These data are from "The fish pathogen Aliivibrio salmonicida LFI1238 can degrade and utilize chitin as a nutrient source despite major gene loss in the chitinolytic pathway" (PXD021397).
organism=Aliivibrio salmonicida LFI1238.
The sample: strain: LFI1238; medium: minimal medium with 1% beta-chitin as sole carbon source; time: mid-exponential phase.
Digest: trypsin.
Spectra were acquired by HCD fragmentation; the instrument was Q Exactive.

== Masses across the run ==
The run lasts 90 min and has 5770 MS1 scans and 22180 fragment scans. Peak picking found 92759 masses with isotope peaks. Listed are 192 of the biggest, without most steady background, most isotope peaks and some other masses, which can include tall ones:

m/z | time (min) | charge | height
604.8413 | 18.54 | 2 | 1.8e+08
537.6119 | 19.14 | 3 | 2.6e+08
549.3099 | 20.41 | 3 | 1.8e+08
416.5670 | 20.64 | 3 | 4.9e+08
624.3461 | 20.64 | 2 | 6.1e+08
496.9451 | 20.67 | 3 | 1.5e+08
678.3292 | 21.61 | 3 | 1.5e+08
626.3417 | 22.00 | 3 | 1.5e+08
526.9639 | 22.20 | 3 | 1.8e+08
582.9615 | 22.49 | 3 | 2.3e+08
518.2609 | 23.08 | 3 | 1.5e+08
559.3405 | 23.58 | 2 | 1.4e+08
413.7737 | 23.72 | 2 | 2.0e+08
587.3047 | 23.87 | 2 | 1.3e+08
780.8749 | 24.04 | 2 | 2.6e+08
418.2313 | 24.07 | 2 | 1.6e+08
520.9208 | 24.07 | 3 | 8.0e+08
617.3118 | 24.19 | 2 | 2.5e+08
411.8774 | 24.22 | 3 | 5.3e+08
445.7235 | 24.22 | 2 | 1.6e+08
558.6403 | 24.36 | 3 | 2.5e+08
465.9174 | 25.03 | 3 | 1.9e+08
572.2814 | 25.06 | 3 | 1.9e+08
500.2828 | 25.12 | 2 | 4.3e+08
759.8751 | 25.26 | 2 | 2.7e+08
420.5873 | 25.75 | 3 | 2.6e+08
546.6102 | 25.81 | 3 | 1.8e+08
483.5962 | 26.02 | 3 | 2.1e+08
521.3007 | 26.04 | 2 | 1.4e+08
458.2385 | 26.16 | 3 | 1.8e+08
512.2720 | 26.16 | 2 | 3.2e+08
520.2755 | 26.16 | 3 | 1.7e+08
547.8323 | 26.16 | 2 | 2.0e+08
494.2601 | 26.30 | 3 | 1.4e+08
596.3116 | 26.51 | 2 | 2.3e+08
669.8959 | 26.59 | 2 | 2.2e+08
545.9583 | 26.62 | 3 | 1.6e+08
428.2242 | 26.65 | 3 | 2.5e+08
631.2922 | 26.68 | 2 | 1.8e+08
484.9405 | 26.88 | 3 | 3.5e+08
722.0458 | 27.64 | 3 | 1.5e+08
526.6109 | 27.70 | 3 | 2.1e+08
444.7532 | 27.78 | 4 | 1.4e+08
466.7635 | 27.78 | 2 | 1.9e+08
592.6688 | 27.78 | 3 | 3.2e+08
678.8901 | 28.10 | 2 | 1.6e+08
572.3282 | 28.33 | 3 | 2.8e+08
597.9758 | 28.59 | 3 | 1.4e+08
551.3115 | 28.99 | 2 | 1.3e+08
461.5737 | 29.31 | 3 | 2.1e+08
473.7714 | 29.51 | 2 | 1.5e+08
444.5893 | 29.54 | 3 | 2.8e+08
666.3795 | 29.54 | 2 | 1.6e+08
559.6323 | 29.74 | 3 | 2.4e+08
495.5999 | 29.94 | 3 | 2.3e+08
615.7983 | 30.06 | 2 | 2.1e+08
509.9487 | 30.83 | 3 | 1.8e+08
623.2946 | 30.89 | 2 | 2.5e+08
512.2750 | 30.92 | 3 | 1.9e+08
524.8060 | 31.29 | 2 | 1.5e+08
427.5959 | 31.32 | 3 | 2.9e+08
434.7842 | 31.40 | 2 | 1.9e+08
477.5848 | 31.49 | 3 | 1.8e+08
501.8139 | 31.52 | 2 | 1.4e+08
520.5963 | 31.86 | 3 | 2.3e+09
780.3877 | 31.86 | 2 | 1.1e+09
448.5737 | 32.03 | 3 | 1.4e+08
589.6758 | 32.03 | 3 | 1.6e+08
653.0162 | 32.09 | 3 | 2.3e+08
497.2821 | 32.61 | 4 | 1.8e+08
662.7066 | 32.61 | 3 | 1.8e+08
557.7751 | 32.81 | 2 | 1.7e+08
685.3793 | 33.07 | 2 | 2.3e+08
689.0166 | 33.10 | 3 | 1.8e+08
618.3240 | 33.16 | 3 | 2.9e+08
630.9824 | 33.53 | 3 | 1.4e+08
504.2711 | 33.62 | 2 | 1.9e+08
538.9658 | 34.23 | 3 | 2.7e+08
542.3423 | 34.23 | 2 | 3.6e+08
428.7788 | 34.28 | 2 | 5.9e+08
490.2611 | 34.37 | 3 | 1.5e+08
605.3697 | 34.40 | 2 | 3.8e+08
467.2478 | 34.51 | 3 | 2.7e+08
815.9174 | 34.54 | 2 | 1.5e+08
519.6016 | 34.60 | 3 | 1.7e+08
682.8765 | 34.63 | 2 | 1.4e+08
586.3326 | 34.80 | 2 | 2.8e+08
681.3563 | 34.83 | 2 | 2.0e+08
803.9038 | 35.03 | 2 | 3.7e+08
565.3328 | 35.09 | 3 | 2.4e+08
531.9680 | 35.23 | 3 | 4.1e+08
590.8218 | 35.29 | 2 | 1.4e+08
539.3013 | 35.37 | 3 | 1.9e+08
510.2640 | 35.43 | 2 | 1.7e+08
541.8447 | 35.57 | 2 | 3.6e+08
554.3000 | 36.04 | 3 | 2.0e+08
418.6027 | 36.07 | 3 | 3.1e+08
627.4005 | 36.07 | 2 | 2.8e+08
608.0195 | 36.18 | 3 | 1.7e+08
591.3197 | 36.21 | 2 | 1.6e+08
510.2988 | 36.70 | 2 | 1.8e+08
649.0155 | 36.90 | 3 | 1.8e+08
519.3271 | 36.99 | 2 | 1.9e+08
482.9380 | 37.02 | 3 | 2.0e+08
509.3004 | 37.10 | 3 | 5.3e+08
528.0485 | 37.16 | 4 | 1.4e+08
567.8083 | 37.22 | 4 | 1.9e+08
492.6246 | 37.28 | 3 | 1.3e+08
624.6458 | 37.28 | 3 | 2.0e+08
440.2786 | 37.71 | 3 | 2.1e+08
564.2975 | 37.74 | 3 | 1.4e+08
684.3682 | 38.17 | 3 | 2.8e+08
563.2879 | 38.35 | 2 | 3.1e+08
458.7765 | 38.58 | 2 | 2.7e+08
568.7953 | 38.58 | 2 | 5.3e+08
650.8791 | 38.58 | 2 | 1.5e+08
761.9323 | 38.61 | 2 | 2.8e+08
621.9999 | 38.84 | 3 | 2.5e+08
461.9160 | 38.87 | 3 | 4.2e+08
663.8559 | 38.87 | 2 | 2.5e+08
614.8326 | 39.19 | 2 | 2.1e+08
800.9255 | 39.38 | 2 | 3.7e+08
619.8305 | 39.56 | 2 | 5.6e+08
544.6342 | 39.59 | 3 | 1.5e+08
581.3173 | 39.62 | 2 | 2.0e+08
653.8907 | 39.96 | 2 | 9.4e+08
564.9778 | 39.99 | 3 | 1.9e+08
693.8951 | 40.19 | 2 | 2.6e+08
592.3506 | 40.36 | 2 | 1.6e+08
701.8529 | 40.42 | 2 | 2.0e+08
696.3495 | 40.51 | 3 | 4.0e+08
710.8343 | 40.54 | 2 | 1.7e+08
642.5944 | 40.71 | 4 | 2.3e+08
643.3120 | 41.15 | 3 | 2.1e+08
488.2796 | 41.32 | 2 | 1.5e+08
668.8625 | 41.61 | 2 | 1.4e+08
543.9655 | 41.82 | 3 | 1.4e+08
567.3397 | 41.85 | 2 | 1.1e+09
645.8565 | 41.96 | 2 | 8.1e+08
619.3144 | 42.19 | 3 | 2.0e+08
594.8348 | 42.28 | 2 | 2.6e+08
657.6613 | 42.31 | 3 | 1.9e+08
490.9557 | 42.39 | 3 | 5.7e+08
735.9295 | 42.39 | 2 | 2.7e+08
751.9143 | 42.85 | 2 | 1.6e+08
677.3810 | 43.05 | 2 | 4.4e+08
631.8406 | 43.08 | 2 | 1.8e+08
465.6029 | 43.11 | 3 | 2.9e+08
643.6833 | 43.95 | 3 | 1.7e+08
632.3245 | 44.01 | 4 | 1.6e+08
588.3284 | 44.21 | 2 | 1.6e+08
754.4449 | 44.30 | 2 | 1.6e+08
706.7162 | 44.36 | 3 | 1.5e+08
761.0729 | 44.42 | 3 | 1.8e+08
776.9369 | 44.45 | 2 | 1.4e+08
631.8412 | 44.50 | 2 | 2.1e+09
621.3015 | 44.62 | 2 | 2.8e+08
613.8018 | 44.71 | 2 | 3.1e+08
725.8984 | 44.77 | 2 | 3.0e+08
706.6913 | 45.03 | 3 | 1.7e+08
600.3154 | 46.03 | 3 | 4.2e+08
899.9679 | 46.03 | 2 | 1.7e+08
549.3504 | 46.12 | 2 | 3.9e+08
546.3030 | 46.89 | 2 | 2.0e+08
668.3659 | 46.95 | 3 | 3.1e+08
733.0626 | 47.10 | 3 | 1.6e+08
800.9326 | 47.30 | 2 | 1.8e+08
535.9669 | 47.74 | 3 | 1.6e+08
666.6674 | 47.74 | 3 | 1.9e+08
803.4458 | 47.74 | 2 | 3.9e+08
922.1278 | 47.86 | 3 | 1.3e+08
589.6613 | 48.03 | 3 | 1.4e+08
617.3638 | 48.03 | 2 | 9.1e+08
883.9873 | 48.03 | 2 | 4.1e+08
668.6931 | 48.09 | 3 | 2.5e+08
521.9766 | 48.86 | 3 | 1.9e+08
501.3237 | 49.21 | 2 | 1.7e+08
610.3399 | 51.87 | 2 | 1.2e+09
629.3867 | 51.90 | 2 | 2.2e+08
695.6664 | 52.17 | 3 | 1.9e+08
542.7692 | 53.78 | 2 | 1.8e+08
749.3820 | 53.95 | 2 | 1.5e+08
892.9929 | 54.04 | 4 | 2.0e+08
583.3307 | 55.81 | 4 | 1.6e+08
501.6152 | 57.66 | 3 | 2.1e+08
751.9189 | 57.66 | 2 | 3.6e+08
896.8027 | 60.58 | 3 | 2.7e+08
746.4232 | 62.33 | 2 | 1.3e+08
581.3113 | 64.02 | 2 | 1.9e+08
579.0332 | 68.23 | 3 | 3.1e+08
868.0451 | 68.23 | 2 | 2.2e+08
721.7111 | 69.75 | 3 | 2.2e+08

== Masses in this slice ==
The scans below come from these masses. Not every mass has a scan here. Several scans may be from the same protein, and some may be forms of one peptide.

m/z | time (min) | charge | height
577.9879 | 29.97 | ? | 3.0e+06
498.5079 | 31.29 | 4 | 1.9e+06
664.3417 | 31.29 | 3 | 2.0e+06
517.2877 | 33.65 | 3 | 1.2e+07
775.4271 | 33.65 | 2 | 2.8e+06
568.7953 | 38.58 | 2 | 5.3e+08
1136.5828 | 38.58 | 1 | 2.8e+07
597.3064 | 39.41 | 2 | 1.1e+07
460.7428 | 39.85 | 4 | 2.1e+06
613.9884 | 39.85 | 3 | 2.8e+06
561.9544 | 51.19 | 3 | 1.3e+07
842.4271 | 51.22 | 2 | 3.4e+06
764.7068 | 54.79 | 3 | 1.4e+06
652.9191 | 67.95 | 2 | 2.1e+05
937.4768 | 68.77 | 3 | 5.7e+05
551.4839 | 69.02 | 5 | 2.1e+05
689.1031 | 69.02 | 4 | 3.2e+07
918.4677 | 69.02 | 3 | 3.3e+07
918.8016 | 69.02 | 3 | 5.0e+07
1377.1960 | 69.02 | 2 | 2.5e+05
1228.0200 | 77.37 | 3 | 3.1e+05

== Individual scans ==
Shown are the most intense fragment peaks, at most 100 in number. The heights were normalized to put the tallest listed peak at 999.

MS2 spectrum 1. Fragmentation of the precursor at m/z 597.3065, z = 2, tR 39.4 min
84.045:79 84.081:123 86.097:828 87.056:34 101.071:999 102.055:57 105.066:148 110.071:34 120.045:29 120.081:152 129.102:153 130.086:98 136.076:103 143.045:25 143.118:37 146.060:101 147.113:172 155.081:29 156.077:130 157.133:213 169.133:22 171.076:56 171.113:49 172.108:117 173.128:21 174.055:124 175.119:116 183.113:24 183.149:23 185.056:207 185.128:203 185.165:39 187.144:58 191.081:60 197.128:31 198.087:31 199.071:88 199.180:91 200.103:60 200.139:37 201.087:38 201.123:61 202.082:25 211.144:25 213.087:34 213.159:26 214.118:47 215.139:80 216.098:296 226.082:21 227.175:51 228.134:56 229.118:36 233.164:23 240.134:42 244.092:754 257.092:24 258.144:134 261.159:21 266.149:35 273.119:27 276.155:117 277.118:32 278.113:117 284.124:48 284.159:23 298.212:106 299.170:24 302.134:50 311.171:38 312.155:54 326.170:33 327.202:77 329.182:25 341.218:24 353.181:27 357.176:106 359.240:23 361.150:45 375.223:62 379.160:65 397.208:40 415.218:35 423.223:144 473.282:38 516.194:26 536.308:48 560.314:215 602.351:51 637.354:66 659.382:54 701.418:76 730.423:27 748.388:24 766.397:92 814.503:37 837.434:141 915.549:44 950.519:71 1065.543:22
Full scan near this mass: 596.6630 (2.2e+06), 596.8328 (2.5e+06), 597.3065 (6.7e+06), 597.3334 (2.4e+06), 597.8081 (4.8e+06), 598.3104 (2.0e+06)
Fragment matches:
147.113 → y1 +K
276.155 → y2 +E
423.223 → y3 +F
536.308 → y4 +L
637.354 → y5 +T
766.397 → y6 +E
837.434 → y7 +A
950.519 → y8 +L
1065.543 → y9 +D
244.092 → b2 +[Carbamidomethyl]-AD
357.176 → b3 +L
129.102 → y1-H2O
130.086 → y1-NH3
258.144 → y2-H2O
748.388 → y6-H2O
226.082 → b2-H2O
101.071 → a1
216.098 → a2
329.182 → a3
157.133 → int LA-CO
185.128 → int LA
187.144 → int TL-CO
197.128 → int TL-H2O
201.087 → int AE
201.123 → int DL-CO
215.139 → int TL
229.118 → int DL
233.164 → int LF-CO
261.159 → int LF
277.118 → int FE
284.124 → int AET-H2O
302.134 → int AET
415.218 → int LAET
84.045 → immonium E-H2O
84.081 → immonium K-NH3
86.097 → immonium L/I
102.055 → immonium E
120.081 → immonium F
Proposed peptide: [Carbamidomethyl]-ADLAETLFEK
How sure: 0.85

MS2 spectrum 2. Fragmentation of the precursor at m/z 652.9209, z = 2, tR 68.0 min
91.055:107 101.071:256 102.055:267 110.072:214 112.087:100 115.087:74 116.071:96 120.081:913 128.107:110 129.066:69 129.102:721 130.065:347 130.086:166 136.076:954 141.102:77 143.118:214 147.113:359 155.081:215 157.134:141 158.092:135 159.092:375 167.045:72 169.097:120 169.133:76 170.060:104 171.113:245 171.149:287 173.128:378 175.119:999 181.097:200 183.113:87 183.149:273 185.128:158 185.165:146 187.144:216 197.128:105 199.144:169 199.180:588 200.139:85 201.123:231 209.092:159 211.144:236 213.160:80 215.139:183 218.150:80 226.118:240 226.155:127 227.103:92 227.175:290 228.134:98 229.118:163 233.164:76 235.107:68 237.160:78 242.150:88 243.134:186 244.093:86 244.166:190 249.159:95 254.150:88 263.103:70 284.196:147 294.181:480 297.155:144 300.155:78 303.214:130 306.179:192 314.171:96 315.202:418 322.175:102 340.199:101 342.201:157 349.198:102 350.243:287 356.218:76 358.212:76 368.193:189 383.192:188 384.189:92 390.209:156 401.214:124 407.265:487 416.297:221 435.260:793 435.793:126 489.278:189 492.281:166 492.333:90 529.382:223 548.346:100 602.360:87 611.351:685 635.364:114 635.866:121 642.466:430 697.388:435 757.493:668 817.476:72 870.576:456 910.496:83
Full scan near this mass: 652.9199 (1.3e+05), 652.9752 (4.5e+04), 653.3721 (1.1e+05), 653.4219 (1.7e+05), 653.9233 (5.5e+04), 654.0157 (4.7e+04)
Fragment matches:
147.113 → y1 +K
294.181 → y2 +F
407.265 → y3 +I
185.128 → b2 +AL
284.196 → b3 +V
129.102 → y1-H2O
130.086 → y1-NH3
157.134 → a2
120.081 → immonium F
Proposed peptide: ALVLFALAVIFK
How sure: 0.90

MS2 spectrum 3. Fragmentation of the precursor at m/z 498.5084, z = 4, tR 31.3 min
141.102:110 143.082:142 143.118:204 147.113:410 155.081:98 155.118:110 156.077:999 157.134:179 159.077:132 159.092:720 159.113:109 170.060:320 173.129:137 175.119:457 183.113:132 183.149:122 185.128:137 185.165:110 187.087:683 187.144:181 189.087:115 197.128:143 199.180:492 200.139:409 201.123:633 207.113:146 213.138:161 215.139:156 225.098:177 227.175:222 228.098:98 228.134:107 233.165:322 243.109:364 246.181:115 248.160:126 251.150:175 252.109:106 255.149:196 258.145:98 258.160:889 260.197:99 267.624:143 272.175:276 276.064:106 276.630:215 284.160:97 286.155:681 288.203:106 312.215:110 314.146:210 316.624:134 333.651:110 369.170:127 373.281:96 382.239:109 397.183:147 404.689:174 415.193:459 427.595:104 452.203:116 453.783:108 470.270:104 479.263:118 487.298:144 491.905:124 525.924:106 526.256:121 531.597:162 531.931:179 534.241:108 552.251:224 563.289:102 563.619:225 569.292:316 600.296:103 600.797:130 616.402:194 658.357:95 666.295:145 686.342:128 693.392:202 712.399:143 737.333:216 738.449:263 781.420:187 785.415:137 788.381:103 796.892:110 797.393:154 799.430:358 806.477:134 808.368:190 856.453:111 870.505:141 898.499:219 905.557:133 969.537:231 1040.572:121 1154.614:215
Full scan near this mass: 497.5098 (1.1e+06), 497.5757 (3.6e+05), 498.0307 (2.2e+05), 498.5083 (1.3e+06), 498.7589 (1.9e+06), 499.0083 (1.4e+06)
Fragment matches:
156.077 → y1 +H
243.109 → y2 +S
314.146 → y3 +A
415.193 → y4 +T
552.251 → y5 +H
276.630 → y5++
666.295 → y6 +N
333.651 → y6++
737.333 → y7 +A
369.170 → y7++
808.368 → y8 +A
404.689 → y8++
796.892 → y15++
531.597 → y15+++
569.292 → y16+++ +L
286.155 → b2 +VW
225.098 → y2-H2O
397.183 → y4-H2O
534.241 → y5-H2O
267.624 → y5-H2O++
788.381 → y15-NH3++
258.160 → a2
258.145 → int SVA
470.270 → int LAER
159.092 → immonium W
531.931 → y15+++ iso1
797.393 → y15++ iso1
Proposed peptide: VWLAERLESVAANHTASH
How sure: 0.99

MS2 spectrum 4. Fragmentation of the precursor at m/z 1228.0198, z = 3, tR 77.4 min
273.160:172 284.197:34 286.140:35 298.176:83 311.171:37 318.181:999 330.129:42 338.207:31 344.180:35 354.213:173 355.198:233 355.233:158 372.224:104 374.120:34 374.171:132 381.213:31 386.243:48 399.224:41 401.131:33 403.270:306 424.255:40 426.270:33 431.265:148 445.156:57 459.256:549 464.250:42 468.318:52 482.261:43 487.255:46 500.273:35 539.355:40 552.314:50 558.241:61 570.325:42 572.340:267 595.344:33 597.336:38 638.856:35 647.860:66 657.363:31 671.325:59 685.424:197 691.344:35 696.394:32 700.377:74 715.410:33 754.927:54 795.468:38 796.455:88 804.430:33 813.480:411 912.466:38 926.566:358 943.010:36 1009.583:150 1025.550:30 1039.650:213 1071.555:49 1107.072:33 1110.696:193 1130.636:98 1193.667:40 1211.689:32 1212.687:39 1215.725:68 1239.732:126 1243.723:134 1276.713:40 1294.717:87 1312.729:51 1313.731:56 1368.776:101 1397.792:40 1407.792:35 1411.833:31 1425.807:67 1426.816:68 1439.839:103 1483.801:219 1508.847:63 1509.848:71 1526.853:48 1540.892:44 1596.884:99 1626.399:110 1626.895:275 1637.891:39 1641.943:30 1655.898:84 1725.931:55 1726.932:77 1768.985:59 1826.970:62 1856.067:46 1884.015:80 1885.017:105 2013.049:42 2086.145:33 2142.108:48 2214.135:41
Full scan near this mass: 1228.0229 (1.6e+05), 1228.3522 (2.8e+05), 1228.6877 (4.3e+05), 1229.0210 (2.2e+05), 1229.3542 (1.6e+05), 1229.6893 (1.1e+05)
Fragment matches: no ion series assigned
Proposed peptide: not identified

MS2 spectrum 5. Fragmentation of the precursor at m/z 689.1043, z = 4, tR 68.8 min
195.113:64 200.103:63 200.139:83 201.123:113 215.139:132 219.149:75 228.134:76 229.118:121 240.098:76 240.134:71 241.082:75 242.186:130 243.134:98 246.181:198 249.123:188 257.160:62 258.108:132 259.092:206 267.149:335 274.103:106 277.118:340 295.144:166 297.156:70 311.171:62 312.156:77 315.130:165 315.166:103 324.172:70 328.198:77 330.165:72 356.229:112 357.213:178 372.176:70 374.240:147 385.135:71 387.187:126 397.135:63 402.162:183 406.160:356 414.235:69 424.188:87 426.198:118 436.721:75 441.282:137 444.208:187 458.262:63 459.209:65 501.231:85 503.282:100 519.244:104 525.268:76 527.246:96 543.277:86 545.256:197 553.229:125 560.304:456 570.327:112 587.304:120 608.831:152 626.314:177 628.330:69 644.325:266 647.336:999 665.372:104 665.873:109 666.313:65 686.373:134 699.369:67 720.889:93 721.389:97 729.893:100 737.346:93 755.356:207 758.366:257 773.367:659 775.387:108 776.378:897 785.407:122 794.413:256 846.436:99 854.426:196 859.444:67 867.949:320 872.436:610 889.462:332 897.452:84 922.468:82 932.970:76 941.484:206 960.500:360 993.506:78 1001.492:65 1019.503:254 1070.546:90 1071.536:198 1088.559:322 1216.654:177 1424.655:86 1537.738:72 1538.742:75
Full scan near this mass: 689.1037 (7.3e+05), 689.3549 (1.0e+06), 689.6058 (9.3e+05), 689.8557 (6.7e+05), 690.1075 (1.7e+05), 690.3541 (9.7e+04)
Fragment matches:
246.181 → y2 +VK
374.240 → y3 +Q
503.282 → y4 +E
560.304 → y5 +G
647.336 → y6 +S
324.172 → y6++
776.378 → y7 +E
889.462 → y8 +L
960.500 → y9 +A
1088.559 → y10 +Q
1216.654 → y11 +K
608.831 → y11++
665.372 → y12++ +I
729.893 → y13++ +E
794.413 → y14++ +E
867.949 → y15++ +F
941.484 → y16++ +F
315.166 → b3 +DAK
444.208 → b4 +E
545.256 → b5 +T
644.325 → b6 +V
773.367 → b7 +E
387.187 → b7++
872.436 → b8 +V
436.721 → b8++
1019.503 → b9 +F
1424.655 → b12 +FEE
1537.738 → b13 +I
897.452 → b15++ +KQ
932.970 → b16++ +A
356.229 → y3-H2O
357.213 → y3-NH3
543.277 → y5-NH3
758.366 → y7-H2O
1070.546 → y10-H2O
1071.536 → y10-NH3
720.889 → y13-H2O++
785.407 → y14-H2O++
297.156 → b3-H2O
426.198 → b4-H2O
527.246 → b5-H2O
626.314 → b6-H2O
755.356 → b7-H2O
854.426 → b8-H2O
1001.492 → b9-H2O
200.103 → int QA
200.139 → int AK
201.123 → int TV
215.139 → int EI-CO
228.134 → int QV
229.118 → int VE
240.098 → int EQ-H2O
241.082 → int EE-H2O
242.186 → int IK
243.134 → int EI
249.123 → int FE-CO
257.160 → int KQ
258.108 → int EQ
259.092 → int EE
267.149 → int FF-CO
274.103 → int ESG
277.118 → int FE
295.144 → int FF
312.156 → int ETV-H2O
315.130 → int GEQ
328.198 → int KQA
330.165 → int ETV
372.176 → int EEI
402.162 → int SGEQ
406.160 → int FEE
424.188 → int FFE
441.282 → int IKQA
458.262 → int KETV
459.209 → int ETVE
519.244 → int FEEI
553.229 → int FFEE
665.873 → y12++ iso1
721.389 → y13-H2O++ iso1
1538.742 → b13 iso1
Proposed peptide: DAKETVEVFFEEIKQALESGEQVK
How sure: 0.99

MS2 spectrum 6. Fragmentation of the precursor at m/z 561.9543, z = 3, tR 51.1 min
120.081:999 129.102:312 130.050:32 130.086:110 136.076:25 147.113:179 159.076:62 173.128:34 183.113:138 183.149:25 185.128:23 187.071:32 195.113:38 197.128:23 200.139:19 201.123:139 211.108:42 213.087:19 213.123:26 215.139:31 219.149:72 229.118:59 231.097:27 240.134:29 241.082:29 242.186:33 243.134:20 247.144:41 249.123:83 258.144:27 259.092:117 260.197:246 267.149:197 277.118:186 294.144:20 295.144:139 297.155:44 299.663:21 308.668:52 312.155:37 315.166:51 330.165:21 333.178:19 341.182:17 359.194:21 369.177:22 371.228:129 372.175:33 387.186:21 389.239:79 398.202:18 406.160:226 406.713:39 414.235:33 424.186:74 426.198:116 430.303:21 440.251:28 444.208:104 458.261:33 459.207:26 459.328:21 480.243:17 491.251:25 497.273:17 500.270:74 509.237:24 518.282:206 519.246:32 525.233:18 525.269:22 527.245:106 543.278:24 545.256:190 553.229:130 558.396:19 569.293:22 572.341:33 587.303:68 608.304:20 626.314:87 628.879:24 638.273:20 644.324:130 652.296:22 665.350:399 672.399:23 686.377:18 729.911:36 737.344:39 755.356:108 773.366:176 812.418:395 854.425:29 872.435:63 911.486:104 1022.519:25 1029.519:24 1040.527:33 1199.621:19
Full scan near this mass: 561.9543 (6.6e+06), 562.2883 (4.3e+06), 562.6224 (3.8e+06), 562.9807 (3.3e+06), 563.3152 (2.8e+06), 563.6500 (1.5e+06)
Compared with scan 5, this peptide measures about 1069.55 Da lighter. Shared peaks include scan 5's b3, b4, b5, b6, b7, b7++ and b8. Moved by the same mass, divided by the ion's charge: that scan's y11 to 147.113 (y1 here), y15++ to 333.178 (y5++ here), y16++ to 406.713 (y6++ here).
Fragment matches:
147.113 → y1 +K
260.197 → y2 +I
389.239 → y3 +E
518.282 → y4 +E
665.350 → y5 +F
333.178 → y5++
812.418 → y6 +F
406.713 → y6++
911.486 → y7 +V
1040.527 → y8 +E
187.071 → b2 +DA
315.166 → b3 +K
444.208 → b4 +E
545.256 → b5 +T
644.324 → b6 +V
773.366 → b7 +E
387.186 → b7++
872.435 → b8 +V
129.102 → y1-H2O
130.086 → y1-NH3
242.186 → y2-H2O
371.228 → y3-H2O
500.270 → y4-H2O
398.202 → y6-NH3++
1022.519 → y8-H2O
297.155 → b3-H2O
426.198 → b4-H2O
527.245 → b5-H2O
626.314 → b6-H2O
755.356 → b7-H2O
854.425 → b8-H2O
159.076 → a2
173.128 → int TV-CO
183.113 → int TV-H2O
200.139 → int AK
201.123 → int TV
211.108 → int VE-H2O
213.087 → int ET-H2O
215.139 → int EI-CO
219.149 → int VF-CO
229.118 → int VE
231.097 → int ET
240.134 → int KE-H2O
241.082 → int EE-H2O
243.134 → int EI
247.144 → int VF
249.123 → int FE-CO
258.144 → int KE
259.092 → int EE
267.149 → int FF-CO
277.118 → int FE
295.144 → int FF
312.155 → int ETV-H2O
330.165 → int ETV
341.182 → int KET-H2O
359.194 → int KET
372.175 → int EEI
406.160 → int FEE
424.186 → int FFE
458.261 → int KETV
459.207 → int ETVE
519.246 → int FEEI
553.229 → int FFEE
120.081 → immonium F
Proposed peptide: DAKETVEVFFEEIK
How sure: 0.99

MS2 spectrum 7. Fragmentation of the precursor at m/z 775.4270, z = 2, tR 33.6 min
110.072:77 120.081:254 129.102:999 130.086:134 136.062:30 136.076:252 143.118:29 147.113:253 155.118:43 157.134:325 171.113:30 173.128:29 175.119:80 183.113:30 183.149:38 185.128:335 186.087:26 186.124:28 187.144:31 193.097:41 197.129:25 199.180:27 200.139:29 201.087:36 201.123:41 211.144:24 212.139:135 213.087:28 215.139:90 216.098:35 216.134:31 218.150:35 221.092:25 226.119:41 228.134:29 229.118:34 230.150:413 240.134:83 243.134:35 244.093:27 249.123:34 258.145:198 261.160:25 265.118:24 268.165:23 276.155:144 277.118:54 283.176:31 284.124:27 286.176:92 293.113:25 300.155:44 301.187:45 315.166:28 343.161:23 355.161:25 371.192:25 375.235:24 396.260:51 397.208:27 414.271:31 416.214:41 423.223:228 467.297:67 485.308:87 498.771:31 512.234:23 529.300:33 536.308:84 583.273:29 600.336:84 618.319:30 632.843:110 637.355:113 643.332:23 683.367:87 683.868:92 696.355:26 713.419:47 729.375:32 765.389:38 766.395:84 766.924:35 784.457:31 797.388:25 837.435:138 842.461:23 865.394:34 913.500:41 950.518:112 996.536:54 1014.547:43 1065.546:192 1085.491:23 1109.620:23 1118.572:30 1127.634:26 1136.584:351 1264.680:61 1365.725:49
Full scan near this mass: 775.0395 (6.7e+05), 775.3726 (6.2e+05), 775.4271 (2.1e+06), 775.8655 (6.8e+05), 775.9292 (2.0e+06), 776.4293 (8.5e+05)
Against scan 1, the neutral mass is about 356.24 Da heavier. Shared peaks include that scan's y2, y3, y4, y5, y6, y7, y8 and y9. Moved by the same mass: that scan's b2 to 600.336 (b6 here), b3 to 713.419 (b7 here).
Fragment matches:
147.113 → y1 +K
276.155 → y2 +E
423.223 → y3 +F
536.308 → y4 +L
637.355 → y5 +T
766.395 → y6 +E
837.435 → y7 +A
950.518 → y8 +L
1065.546 → y9 +D
1136.584 → y10 +A
1264.680 → y11 +K
632.843 → y11++
1365.725 → y12 +T
683.367 → y12++
185.128 → b2 +AL
286.176 → b3 +T
414.271 → b4 +K
485.308 → b5 +A
600.336 → b6 +D
713.419 → b7 +L
784.457 → b8 +A
913.500 → b9 +E
1014.547 → b10 +T
1127.634 → b11 +L
129.102 → y1-H2O
130.086 → y1-NH3
258.145 → y2-H2O
1118.572 → y10-H2O
268.165 → b3-H2O
396.260 → b4-H2O
467.297 → b5-H2O
996.536 → b10-H2O
498.771 → b10-H2O++
1109.620 → b11-H2O
157.134 → a2
187.144 → int LT-CO
197.129 → int LT-H2O
200.139 → int KA
201.087 → int AE
201.123 → int DL-CO
212.139 → int TK-H2O
215.139 → int LT
229.118 → int DL
230.150 → int TK
249.123 → int FE-CO
261.160 → int LF
277.118 → int FE
283.176 → int TKA-H2O
300.155 → int ADL
301.187 → int TKA
315.166 → int KAD
371.192 → int ADLA
416.214 → int TKAD
120.081 → immonium F
683.868 → y12++ iso1
Proposed peptide: ALTKADLAETLFEK
How sure: 0.99

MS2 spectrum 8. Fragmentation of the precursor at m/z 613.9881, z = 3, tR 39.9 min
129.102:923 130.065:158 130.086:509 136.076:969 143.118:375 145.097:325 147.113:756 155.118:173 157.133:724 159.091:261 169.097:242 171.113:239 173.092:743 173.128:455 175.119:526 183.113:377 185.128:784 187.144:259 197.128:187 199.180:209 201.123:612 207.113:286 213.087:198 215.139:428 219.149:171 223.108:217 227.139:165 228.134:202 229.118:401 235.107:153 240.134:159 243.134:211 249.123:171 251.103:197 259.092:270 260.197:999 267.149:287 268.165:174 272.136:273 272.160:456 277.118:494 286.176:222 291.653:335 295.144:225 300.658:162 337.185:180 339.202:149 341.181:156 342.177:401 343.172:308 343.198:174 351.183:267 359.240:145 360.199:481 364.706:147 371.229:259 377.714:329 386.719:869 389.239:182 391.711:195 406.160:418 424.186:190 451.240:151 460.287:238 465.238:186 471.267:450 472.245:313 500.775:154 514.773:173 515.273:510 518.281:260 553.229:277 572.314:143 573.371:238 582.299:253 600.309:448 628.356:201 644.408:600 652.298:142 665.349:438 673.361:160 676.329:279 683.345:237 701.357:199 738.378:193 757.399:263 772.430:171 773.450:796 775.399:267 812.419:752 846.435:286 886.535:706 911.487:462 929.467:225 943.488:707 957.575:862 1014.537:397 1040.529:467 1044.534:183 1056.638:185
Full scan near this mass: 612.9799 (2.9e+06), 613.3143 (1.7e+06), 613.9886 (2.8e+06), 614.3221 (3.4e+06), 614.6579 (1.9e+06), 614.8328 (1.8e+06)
Compared with scan 6, this peptide measures about 156.10 Da heavier. Shared peaks include that scan's y1, y2, y3, y4, y5, y6, y7 and y8. Moved by the same mass: scan 6's b2 to 343.172 (b3 here), b3 to 471.267 (b4 here), b4 to 600.309 (b5 here), b5 to 701.357 (b6 here), b7 to 929.467 (b8 here).
Fragment matches:
147.113 → y1 +K
260.197 → y2 +I
389.239 → y3 +E
518.281 → y4 +E
665.349 → y5 +F
812.419 → y6 +F
911.487 → y7 +V
1040.529 → y8 +E
272.136 → b2 +RD
343.172 → b3 +A
471.267 → b4 +K
600.309 → b5 +E
300.658 → b5++
701.357 → b6 +T
351.183 → b6++
929.467 → b8 +VE
465.238 → b8++
514.773 → b9++ +V
129.102 → y1-H2O
130.086 → y1-NH3
371.229 → y3-H2O
582.299 → b5-H2O
291.653 → b5-H2O++
683.345 → b6-H2O
342.177 → b6-H2O++
391.711 → b7-H2O++
572.314 → a5
673.361 → a6
406.160 → int FEE
424.186 → int FFE
553.229 → int FFEE
Proposed peptide: RDAKETVEVFFEEIK
How sure: 0.99

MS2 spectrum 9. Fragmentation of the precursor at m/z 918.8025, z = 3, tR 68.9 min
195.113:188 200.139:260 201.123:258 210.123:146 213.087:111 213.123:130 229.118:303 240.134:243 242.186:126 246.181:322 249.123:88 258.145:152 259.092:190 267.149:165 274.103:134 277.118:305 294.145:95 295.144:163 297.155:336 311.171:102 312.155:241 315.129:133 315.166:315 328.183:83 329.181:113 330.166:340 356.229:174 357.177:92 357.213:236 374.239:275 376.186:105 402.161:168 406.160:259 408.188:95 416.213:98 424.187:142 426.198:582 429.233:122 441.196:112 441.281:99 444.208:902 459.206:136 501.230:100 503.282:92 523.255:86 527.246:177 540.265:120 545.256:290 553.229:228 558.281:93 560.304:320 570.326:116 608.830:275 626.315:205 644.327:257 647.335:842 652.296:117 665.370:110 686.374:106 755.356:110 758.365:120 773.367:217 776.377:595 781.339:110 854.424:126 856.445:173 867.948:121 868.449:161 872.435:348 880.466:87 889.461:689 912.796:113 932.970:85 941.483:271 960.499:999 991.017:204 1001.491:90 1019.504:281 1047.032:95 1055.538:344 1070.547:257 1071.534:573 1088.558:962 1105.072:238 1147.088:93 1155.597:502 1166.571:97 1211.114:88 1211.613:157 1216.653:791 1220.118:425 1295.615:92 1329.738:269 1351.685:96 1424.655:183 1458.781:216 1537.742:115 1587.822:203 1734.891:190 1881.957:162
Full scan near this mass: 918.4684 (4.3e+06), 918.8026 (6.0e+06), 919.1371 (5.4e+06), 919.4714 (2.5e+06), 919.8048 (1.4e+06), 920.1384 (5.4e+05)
Fragment matches:
246.181 → y2 +VK
374.239 → y3 +Q
503.282 → y4 +E
560.304 → y5 +G
647.335 → y6 +S
776.377 → y7 +E
889.461 → y8 +L
960.499 → y9 +A
1088.558 → y10 +Q
1216.653 → y11 +K
608.830 → y11++
1329.738 → y12 +I
665.370 → y12++
1458.781 → y13 +E
1587.822 → y14 +E
1734.891 → y15 +F
867.948 → y15++
1881.957 → y16 +F
941.483 → y16++
991.017 → y17++ +V
1055.538 → y18++ +E
1105.072 → y19++ +V
1155.597 → y20++ +T
1220.118 → y21++ +E
856.445 → y22+++ +K
315.166 → b3 +DAK
444.208 → b4 +E
545.256 → b5 +T
644.327 → b6 +V
773.367 → b7 +E
872.435 → b8 +V
1019.504 → b9 +F
1166.571 → b10 +F
1295.615 → b11 +E
1424.655 → b12 +E
1537.742 → b13 +I
932.970 → b16++ +KQA
356.229 → y3-H2O
357.213 → y3-NH3
758.365 → y7-H2O
1070.547 → y10-H2O
1071.534 → y10-NH3
1047.032 → y18-NH3++
1147.088 → y20-NH3++
1211.114 → y21-H2O++
1211.613 → y21-NH3++
297.155 → b3-H2O
426.198 → b4-H2O
527.246 → b5-H2O
626.315 → b6-H2O
755.356 → b7-H2O
854.424 → b8-H2O
1001.491 → b9-H2O
416.213 → a4
912.796 → precursor-NH3+++
200.139 → int AK
201.123 → int TV
229.118 → int VE
240.134 → int KE-H2O
242.186 → int IK
249.123 → int FE-CO
258.145 → int KE
259.092 → int EE
267.149 → int FF-CO
274.103 → int ESG
277.118 → int FE
295.144 → int FF
311.171 → int AKE-H2O
312.155 → int ETV-H2O
315.129 → int GEQ
329.181 → int AKE
330.166 → int ETV
357.177 → int EQV
376.186 → int EVF
402.161 → int SGEQ
406.160 → int FEE
424.187 → int FFE
429.233 → int TVEV
441.281 → int IKQA
459.206 → int ETVE
523.255 → int EVFF
553.229 → int FFEE
868.449 → y15++ iso1
Proposed peptide: DAKETVEVFFEEIKQALESGEQVK isolated at M+1
How sure: 0.99

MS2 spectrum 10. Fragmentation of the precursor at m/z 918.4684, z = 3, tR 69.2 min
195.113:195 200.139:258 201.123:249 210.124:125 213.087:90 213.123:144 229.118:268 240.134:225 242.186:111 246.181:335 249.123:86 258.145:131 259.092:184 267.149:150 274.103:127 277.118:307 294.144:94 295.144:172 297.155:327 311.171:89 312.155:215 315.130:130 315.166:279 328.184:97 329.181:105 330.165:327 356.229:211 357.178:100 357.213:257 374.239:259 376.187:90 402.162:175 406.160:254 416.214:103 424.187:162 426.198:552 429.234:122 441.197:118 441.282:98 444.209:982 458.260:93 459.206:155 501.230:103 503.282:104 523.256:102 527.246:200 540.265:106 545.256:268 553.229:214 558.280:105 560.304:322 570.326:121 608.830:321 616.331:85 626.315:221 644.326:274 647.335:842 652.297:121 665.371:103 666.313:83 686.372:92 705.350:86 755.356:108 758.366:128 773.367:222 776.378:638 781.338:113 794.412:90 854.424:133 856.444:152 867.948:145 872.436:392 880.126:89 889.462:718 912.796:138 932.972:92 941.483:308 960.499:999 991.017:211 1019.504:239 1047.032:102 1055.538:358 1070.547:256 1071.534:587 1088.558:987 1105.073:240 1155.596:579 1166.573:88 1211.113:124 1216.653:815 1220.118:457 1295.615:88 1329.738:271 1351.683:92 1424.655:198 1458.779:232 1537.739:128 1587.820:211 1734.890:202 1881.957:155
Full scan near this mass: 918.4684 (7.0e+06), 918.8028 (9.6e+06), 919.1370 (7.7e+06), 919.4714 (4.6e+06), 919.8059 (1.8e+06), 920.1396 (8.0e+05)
The same neutral mass as scan 5, at another charge and at about the same time. Shared peaks include scan 5's y9, y10, y11, y11++, y12++, y14++, y15++ and y16++.
Fragment matches:
246.181 → y2 +VK
374.239 → y3 +Q
503.282 → y4 +E
560.304 → y5 +G
647.335 → y6 +S
776.378 → y7 +E
889.462 → y8 +L
960.499 → y9 +A
1088.558 → y10 +Q
1216.653 → y11 +K
608.830 → y11++
1329.738 → y12 +I
665.371 → y12++
1458.779 → y13 +E
1587.820 → y14 +E
794.412 → y14++
1734.890 → y15 +F
867.948 → y15++
1881.957 → y16 +F
941.483 → y16++
991.017 → y17++ +V
1055.538 → y18++ +E
1105.073 → y19++ +V
1155.596 → y20++ +T
1220.118 → y21++ +E
856.444 → y22+++ +K
880.126 → y23+++ +A
315.166 → b3 +DAK
444.209 → b4 +E
545.256 → b5 +T
644.326 → b6 +V
773.367 → b7 +E
872.436 → b8 +V
1019.504 → b9 +F
1166.573 → b10 +F
1295.615 → b11 +E
1424.655 → b12 +E
1537.739 → b13 +I
932.972 → b16++ +KQA
356.229 → y3-H2O
357.213 → y3-NH3
758.366 → y7-H2O
1070.547 → y10-H2O
1071.534 → y10-NH3
1047.032 → y18-NH3++
1211.113 → y21-H2O++
297.155 → b3-H2O
426.198 → b4-H2O
527.246 → b5-H2O
626.315 → b6-H2O
755.356 → b7-H2O
854.424 → b8-H2O
416.214 → a4
616.331 → a6
912.796 → precursor-NH3+++
200.139 → int AK
201.123 → int TV
229.118 → int VE
240.134 → int KE-H2O
242.186 → int IK
249.123 → int FE-CO
258.145 → int KE
259.092 → int EE
267.149 → int FF-CO
274.103 → int ESG
277.118 → int FE
295.144 → int FF
311.171 → int AKE-H2O
312.155 → int ETV-H2O
315.130 → int GEQ
328.184 → int VEV
329.181 → int AKE
330.165 → int ETV
357.178 → int EQV
376.187 → int EVF
402.162 → int SGEQ
406.160 → int FEE
424.187 → int FFE
429.234 → int TVEV
441.282 → int IKQA
458.260 → int KETV
459.206 → int ETVE
523.256 → int EVFF
553.229 → int FFEE
Proposed peptide: DAKETVEVFFEEIKQALESGEQVK
How sure: 0.99

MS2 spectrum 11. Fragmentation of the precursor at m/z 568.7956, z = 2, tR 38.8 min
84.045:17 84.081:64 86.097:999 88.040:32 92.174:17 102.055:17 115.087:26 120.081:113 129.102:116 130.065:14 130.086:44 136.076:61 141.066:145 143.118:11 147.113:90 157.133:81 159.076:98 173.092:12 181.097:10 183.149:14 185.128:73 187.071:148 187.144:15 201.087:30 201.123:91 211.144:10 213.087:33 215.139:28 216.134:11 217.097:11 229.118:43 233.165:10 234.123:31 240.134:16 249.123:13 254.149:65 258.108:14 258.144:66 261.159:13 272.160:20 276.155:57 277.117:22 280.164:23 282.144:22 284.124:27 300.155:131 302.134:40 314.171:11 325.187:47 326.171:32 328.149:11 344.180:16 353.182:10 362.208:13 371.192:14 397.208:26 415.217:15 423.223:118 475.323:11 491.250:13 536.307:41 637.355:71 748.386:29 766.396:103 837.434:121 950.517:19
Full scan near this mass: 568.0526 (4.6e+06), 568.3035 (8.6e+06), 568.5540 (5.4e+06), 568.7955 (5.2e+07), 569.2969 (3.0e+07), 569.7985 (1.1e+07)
Relative to scan 1, the neutral mass is about 57.02 Da lighter. Shared peaks include that scan's y1, y2, y3, y4, y5, y6, y7 and y8. Shifted by that mass: scan 1's b2 to 187.071, b3 to 300.155.
Fragment matches:
147.113 → y1 +K
276.155 → y2 +E
423.223 → y3 +F
536.307 → y4 +L
637.355 → y5 +T
766.396 → y6 +E
837.434 → y7 +A
950.517 → y8 +L
187.071 → b2 +AD
300.155 → b3 +L
371.192 → b4 +A
129.102 → y1-H2O
130.086 → y1-NH3
258.144 → y2-H2O
748.386 → y6-H2O
282.144 → b3-H2O
353.182 → b4-H2O
159.076 → a2
272.160 → a3
157.133 → int LA-CO
173.092 → int AE-CO
185.128 → int LA
187.144 → int TL-CO
201.087 → int AE
201.123 → int DL-CO
215.139 → int TL
229.118 → int DL
233.165 → int LF-CO
249.123 → int FE-CO
261.159 → int LF
277.117 → int FE
284.124 → int AET-H2O
302.134 → int AET
314.171 → int LAE
326.171 → int ETL-H2O
344.180 → int ETL
362.208 → int TLF
415.217 → int LAET
491.250 → int ETLF
84.045 → immonium E-H2O
84.081 → immonium K-NH3
86.097 → immonium L/I
88.040 → immonium D
102.055 → immonium E
120.081 → immonium F
Proposed peptide: ADLAETLFEK
How sure: 0.99

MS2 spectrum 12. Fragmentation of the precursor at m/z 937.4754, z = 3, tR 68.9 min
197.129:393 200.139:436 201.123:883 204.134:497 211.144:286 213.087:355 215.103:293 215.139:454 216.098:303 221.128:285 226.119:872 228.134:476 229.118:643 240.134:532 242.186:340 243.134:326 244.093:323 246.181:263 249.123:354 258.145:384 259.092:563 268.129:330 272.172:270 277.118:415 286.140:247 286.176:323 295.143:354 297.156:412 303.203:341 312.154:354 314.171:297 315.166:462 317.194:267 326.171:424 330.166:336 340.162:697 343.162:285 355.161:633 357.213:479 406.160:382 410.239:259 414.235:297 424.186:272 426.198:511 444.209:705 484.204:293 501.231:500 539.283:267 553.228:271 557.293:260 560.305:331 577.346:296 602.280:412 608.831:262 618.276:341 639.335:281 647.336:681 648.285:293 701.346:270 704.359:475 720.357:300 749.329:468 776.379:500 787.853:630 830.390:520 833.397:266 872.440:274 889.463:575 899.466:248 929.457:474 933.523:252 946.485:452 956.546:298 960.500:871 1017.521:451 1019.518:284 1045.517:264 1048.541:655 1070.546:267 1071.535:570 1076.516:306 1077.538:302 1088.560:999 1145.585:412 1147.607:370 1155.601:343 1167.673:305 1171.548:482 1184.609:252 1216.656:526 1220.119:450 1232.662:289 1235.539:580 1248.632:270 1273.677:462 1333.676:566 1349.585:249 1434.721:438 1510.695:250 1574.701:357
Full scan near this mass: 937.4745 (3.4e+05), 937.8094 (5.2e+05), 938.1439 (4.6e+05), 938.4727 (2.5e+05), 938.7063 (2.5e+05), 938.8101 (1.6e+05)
Fragment matches: no ion series assigned
Proposed peptide: none found

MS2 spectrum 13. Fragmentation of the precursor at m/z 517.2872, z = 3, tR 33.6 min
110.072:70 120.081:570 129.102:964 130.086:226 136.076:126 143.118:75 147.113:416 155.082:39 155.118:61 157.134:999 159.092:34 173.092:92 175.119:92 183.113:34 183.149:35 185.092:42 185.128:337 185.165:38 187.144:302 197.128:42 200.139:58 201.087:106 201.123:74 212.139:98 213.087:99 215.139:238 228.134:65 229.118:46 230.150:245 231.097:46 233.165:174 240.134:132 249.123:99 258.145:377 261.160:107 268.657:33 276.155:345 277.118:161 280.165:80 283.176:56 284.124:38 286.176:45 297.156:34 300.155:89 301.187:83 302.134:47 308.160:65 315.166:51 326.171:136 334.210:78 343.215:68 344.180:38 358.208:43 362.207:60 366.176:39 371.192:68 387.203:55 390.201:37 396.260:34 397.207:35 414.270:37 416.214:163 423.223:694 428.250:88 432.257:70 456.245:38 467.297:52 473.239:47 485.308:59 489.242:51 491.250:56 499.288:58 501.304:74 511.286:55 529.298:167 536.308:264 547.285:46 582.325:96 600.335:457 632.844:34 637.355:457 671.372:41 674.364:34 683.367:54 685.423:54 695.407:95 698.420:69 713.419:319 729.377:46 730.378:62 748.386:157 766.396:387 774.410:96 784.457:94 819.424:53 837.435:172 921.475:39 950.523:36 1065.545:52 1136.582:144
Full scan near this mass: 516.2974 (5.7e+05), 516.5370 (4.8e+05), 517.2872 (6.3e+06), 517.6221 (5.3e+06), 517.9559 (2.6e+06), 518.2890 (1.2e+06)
The same neutral mass as scan 7, at another charge and at about the same time. Recurring here: that scan's y5, y6, y7, y8, y9, y10, y11++ and y12++.
Fragment matches:
147.113 → y1 +K
276.155 → y2 +E
423.223 → y3 +F
536.308 → y4 +L
268.657 → y4++
637.355 → y5 +T
766.396 → y6 +E
837.435 → y7 +A
950.523 → y8 +L
1065.545 → y9 +D
1136.582 → y10 +A
632.844 → y11++ +K
683.367 → y12++ +T
185.128 → b2 +AL
286.176 → b3 +T
414.270 → b4 +K
485.308 → b5 +A
600.335 → b6 +D
713.419 → b7 +L
784.457 → b8 +A
129.102 → y1-H2O
130.086 → y1-NH3
258.145 → y2-H2O
748.386 → y6-H2O
819.424 → y7-H2O
674.364 → y12-H2O++
396.260 → b4-H2O
467.297 → b5-H2O
582.325 → b6-H2O
695.407 → b7-H2O
157.134 → a2
685.423 → a7
511.286 → precursor-H2O+++
173.092 → int AE-CO
187.144 → int LT-CO
197.128 → int LT-H2O
200.139 → int KA
201.087 → int AE
201.123 → int DL-CO
212.139 → int TK-H2O
213.087 → int ET-H2O
215.139 → int LT
229.118 → int DL
230.150 → int TK
231.097 → int ET
233.165 → int LF-CO
249.123 → int FE-CO
261.160 → int LF
277.118 → int FE
283.176 → int TKA-H2O
284.124 → int AET-H2O
300.155 → int ADL
301.187 → int TKA
302.134 → int AET
315.166 → int KAD
326.171 → int ETL-H2O
344.180 → int ETL
362.207 → int TLF
371.192 → int ADLA
390.201 → int LFE
416.214 → int TKAD
428.250 → int KADL
491.250 → int ETLF
120.081 → immonium F
Proposed peptide: ALTKADLAETLFEK
How sure: 0.99

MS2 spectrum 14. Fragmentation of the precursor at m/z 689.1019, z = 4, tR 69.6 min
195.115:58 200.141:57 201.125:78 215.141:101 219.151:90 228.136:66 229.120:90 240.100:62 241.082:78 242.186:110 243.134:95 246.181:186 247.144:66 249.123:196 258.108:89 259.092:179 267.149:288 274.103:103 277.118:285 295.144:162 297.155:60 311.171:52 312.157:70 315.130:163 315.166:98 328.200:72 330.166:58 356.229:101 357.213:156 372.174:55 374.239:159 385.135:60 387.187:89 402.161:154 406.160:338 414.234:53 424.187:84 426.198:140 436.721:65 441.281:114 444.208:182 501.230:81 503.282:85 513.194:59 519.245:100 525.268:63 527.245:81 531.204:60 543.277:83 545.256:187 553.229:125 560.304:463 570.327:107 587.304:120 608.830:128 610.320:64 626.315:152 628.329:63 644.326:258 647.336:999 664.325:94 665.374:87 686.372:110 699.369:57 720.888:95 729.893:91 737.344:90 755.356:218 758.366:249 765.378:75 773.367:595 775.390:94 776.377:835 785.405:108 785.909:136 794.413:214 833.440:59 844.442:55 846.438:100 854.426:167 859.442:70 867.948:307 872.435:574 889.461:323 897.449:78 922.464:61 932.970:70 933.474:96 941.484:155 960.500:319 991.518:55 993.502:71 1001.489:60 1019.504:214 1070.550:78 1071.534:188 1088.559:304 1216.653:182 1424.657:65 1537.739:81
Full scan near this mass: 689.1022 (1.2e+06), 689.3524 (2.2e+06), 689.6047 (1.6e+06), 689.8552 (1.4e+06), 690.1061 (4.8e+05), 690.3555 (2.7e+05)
Same neutral mass as scan 10, at another charge and at about the same time. Shared peaks include scan 10's y9, y10, y11, y11++, y12++, y14++, y15++ and y16++.
Fragment matches:
246.181 → y2 +VK
374.239 → y3 +Q
503.282 → y4 +E
560.304 → y5 +G
647.336 → y6 +S
776.377 → y7 +E
889.461 → y8 +L
960.500 → y9 +A
1088.559 → y10 +Q
1216.653 → y11 +K
608.830 → y11++
665.374 → y12++ +I
729.893 → y13++ +E
794.413 → y14++ +E
867.948 → y15++ +F
941.484 → y16++ +F
315.166 → b3 +DAK
444.208 → b4 +E
545.256 → b5 +T
644.326 → b6 +V
773.367 → b7 +E
387.187 → b7++
872.435 → b8 +V
436.721 → b8++
1019.504 → b9 +F
1424.657 → b12 +FEE
1537.739 → b13 +I
897.449 → b15++ +KQ
932.970 → b16++ +A
356.229 → y3-H2O
357.213 → y3-NH3
543.277 → y5-NH3
758.366 → y7-H2O
1070.550 → y10-H2O
1071.534 → y10-NH3
720.888 → y13-H2O++
785.405 → y14-H2O++
859.442 → y15-NH3++
297.155 → b3-H2O
426.198 → b4-H2O
527.245 → b5-H2O
626.315 → b6-H2O
755.356 → b7-H2O
854.426 → b8-H2O
1001.489 → b9-H2O
844.442 → a8
200.141 → int AK
201.125 → int TV
215.141 → int EI-CO
219.151 → int VF-CO
228.136 → int QV
229.120 → int VE
240.100 → int EQ-H2O
241.082 → int EE-H2O
242.186 → int IK
243.134 → int EI
247.144 → int VF
249.123 → int FE-CO
258.108 → int EQ
259.092 → int EE
267.149 → int FF-CO
274.103 → int ESG
277.118 → int FE
295.144 → int FF
312.157 → int ETV-H2O
315.130 → int GEQ
328.200 → int KQA
330.166 → int ETV
372.174 → int EEI
402.161 → int SGEQ
406.160 → int FEE
424.187 → int FFE
441.281 → int IKQA
519.245 → int FEEI
553.229 → int FFEE
785.909 → y14-H2O++ iso1
933.474 → b16++ iso1
Proposed peptide: DAKETVEVFFEEIKQALESGEQVK
How sure: 0.99

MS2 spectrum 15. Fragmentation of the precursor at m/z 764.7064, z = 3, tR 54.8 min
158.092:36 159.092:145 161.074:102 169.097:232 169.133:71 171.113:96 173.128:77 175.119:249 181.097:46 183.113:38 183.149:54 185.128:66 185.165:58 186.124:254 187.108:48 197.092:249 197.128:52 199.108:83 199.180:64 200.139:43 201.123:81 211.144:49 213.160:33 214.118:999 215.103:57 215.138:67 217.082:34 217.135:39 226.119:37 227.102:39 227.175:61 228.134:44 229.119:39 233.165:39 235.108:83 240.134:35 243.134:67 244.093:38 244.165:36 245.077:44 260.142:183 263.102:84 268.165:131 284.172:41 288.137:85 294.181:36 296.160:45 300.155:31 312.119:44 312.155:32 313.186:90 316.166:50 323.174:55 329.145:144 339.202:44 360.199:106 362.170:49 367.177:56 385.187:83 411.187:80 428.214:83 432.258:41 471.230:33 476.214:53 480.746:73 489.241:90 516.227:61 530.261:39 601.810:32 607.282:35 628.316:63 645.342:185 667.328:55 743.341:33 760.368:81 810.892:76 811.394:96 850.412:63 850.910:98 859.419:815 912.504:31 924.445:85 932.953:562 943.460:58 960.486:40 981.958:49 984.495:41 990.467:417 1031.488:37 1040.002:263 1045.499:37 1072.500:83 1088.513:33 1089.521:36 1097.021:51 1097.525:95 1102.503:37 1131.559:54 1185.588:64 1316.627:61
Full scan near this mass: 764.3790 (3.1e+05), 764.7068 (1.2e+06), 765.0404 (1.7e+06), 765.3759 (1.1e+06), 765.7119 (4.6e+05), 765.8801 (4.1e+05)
Fragment matches:
175.119 → y1 +R
360.199 → y3 +AN
489.241 → y4 +E
645.342 → y5 +R
323.174 → y5++
760.368 → y6 +D
960.486 → y8 +SL
480.746 → y8++
1089.521 → y9 +E
601.810 → y10++ +I
667.328 → y11++ +M
810.892 → y13++ +TW
859.419 → y14++ +P
932.953 → y15++ +F
990.467 → y16++ +D
1040.002 → y17++ +V
1097.021 → y18++ +N
214.118 → b2 +VN
313.186 → b3 +V
428.214 → b4 +D
158.092 → y1-NH3
471.230 → y4-H2O
628.316 → y5-NH3
743.341 → y6-NH3
943.460 → y8-NH3
1316.627 → y11-NH3
850.412 → y14-H2O++
850.910 → y14-NH3++
924.445 → y15-NH3++
981.958 → y16-NH3++
1031.488 → y17-NH3++
1088.513 → y18-NH3++
197.092 → b2-NH3
296.160 → b3-NH3
411.187 → b4-NH3
1072.500 → b9-H2O
186.124 → a2
171.113 → int PT-CO
173.128 → int SL-CO
181.097 → int PT-H2O
183.113 → int SL-H2O
187.108 → int VD-CO
199.108 → int PT
201.123 → int SL
215.103 → int VD
215.138 → int IE-CO
217.082 → int ES
229.119 → int LD
235.108 → int DF-CO
243.134 → int IE
263.102 → int DF
329.145 → int NVD
362.170 → int VDF
367.177 → int PTW-H2O
385.187 → int PTW
476.214 → int NVDF
516.227 → int PTWM
159.092 → immonium W
811.394 → y13++ iso1
1097.525 → y18++ iso1
Proposed peptide: VNVDFPTWMIESLDREANR
How sure: 0.99

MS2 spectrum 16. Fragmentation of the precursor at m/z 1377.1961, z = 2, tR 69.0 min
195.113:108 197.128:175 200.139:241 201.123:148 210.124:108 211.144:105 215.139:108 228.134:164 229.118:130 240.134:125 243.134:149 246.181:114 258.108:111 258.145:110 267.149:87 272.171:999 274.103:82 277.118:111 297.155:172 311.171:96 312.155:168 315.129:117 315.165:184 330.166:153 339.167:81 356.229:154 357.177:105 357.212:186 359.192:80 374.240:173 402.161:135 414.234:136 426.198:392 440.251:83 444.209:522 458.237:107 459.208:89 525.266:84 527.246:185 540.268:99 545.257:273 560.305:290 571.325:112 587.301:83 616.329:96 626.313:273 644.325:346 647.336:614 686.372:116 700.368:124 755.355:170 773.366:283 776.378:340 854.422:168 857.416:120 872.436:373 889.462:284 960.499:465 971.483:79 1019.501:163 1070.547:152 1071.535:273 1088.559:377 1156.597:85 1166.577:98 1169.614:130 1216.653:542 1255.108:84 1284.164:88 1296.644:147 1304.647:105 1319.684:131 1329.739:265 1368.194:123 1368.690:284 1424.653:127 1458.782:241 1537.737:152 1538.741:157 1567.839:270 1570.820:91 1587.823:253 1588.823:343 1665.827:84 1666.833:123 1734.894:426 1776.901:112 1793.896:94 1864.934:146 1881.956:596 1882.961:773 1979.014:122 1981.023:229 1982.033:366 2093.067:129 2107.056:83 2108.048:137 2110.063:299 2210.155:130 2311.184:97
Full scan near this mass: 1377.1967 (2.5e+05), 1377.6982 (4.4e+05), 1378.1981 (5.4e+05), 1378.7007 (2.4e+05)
Same neutral mass as scan 14, in a different charge state. Shared peaks include that scan's y3, y5, y6, y7, y8, y9, y10 and y11.
Fragment matches:
246.181 → y2 +VK
374.240 → y3 +Q
560.305 → y5 +GE
647.336 → y6 +S
776.378 → y7 +E
889.462 → y8 +L
960.499 → y9 +A
1088.559 → y10 +Q
1216.653 → y11 +K
1329.739 → y12 +I
1458.782 → y13 +E
1587.823 → y14 +E
1734.894 → y15 +F
1881.956 → y16 +F
1981.023 → y17 +V
2110.063 → y18 +E
1284.164 → y22++
1319.684 → y23++ +A
315.165 → b3 +DAK
444.209 → b4 +E
545.257 → b5 +T
644.325 → b6 +V
773.366 → b7 +E
872.436 → b8 +V
1019.501 → b9 +F
1166.577 → b10 +F
1424.653 → b12 +EE
1537.737 → b13 +I
1665.827 → b14 +K
1793.896 → b15 +Q
1864.934 → b16 +A
2107.056 → b18 +LE
356.229 → y3-H2O
357.212 → y3-NH3
1070.547 → y10-H2O
1071.535 → y10-NH3
297.155 → b3-H2O
426.198 → b4-H2O
527.246 → b5-H2O
626.313 → b6-H2O
755.355 → b7-H2O
854.422 → b8-H2O
616.329 → a6
1368.194 → precursor-H2O++
1368.690 → precursor-NH3++
200.139 → int AK
201.123 → int TV
215.139 → int EI-CO
228.134 → int QV
229.118 → int VE
240.134 → int KE-H2O
243.134 → int EI
258.108 → int EQ
258.145 → int KE
274.103 → int ESG
277.118 → int FE
312.155 → int ETV-H2O
315.129 → int GEQ
330.166 → int ETV
339.167 → int EQV-H2O
357.177 → int EQV
359.192 → int KET
402.161 → int SGEQ
459.208 → int ETVE
1538.741 → b13 iso1
1588.823 → y14 iso1
1666.833 → b14 iso1
1882.961 → y16 iso1
1982.033 → y17 iso1
2108.048 → b18 iso1
Proposed peptide: DAKETVEVFFEEIKQALESGEQVK
How sure: 0.99

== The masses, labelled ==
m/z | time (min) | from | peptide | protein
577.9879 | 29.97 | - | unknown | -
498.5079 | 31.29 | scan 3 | VWLAERLESVAANHTASH | CopG family transcriptional regulator (B6EME1)
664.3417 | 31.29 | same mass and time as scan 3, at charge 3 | VWLAERLESVAANHTASH | CopG family transcriptional regulator (B6EME1)
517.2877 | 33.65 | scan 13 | ALTKADLAETLFEK | ihfA
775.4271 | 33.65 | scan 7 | ALTKADLAETLFEK | ihfA
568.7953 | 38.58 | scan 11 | ADLAETLFEK | ihfA
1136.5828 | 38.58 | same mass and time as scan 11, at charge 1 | ADLAETLFEK | ihfA
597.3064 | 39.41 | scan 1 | [Carbamidomethyl]-ADLAETLFEK | ihfA
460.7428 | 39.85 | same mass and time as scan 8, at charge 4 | RDAKETVEVFFEEIK | ihfA
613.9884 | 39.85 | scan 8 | RDAKETVEVFFEEIK | ihfA
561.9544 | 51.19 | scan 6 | DAKETVEVFFEEIK | ihfA
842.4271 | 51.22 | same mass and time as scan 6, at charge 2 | DAKETVEVFFEEIK | ihfA
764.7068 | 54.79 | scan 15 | VNVDFPTWMIESLDREANR | CopG family transcriptional regulator (B6EME1)
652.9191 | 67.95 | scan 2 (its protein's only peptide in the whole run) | ALVLFALAVIFK | Glutathione-regulated potassium-efflux system protein (B6ER30) (rests on one peptide)
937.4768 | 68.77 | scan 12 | unknown | -
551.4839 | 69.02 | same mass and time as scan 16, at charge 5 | DAKETVEVFFEEIKQALESGEQVK | ihfA
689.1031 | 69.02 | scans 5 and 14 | DAKETVEVFFEEIKQALESGEQVK | ihfA
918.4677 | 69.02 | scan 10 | DAKETVEVFFEEIKQALESGEQVK | ihfA
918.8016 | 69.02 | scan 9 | DAKETVEVFFEEIKQALESGEQVK isolated at M+1 | ihfA
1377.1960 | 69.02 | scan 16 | DAKETVEVFFEEIKQALESGEQVK | ihfA
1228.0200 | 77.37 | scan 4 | unknown | -

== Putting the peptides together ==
- Scans 1, 5, 6, 7, 8, 9, 10, 11, 13, 14 and 16: 5 peptides of Integration host factor subunit alpha (ihfA, B6EN06). These scans cover residues 2-15 and 21-45 of its 98 residues.
- Scans 3 and 15: 2 peptides of CopG family transcriptional regulator (VSAL_I1640, B6EME1). These scans cover residues 35-53 and 64-81 of its 81 residues.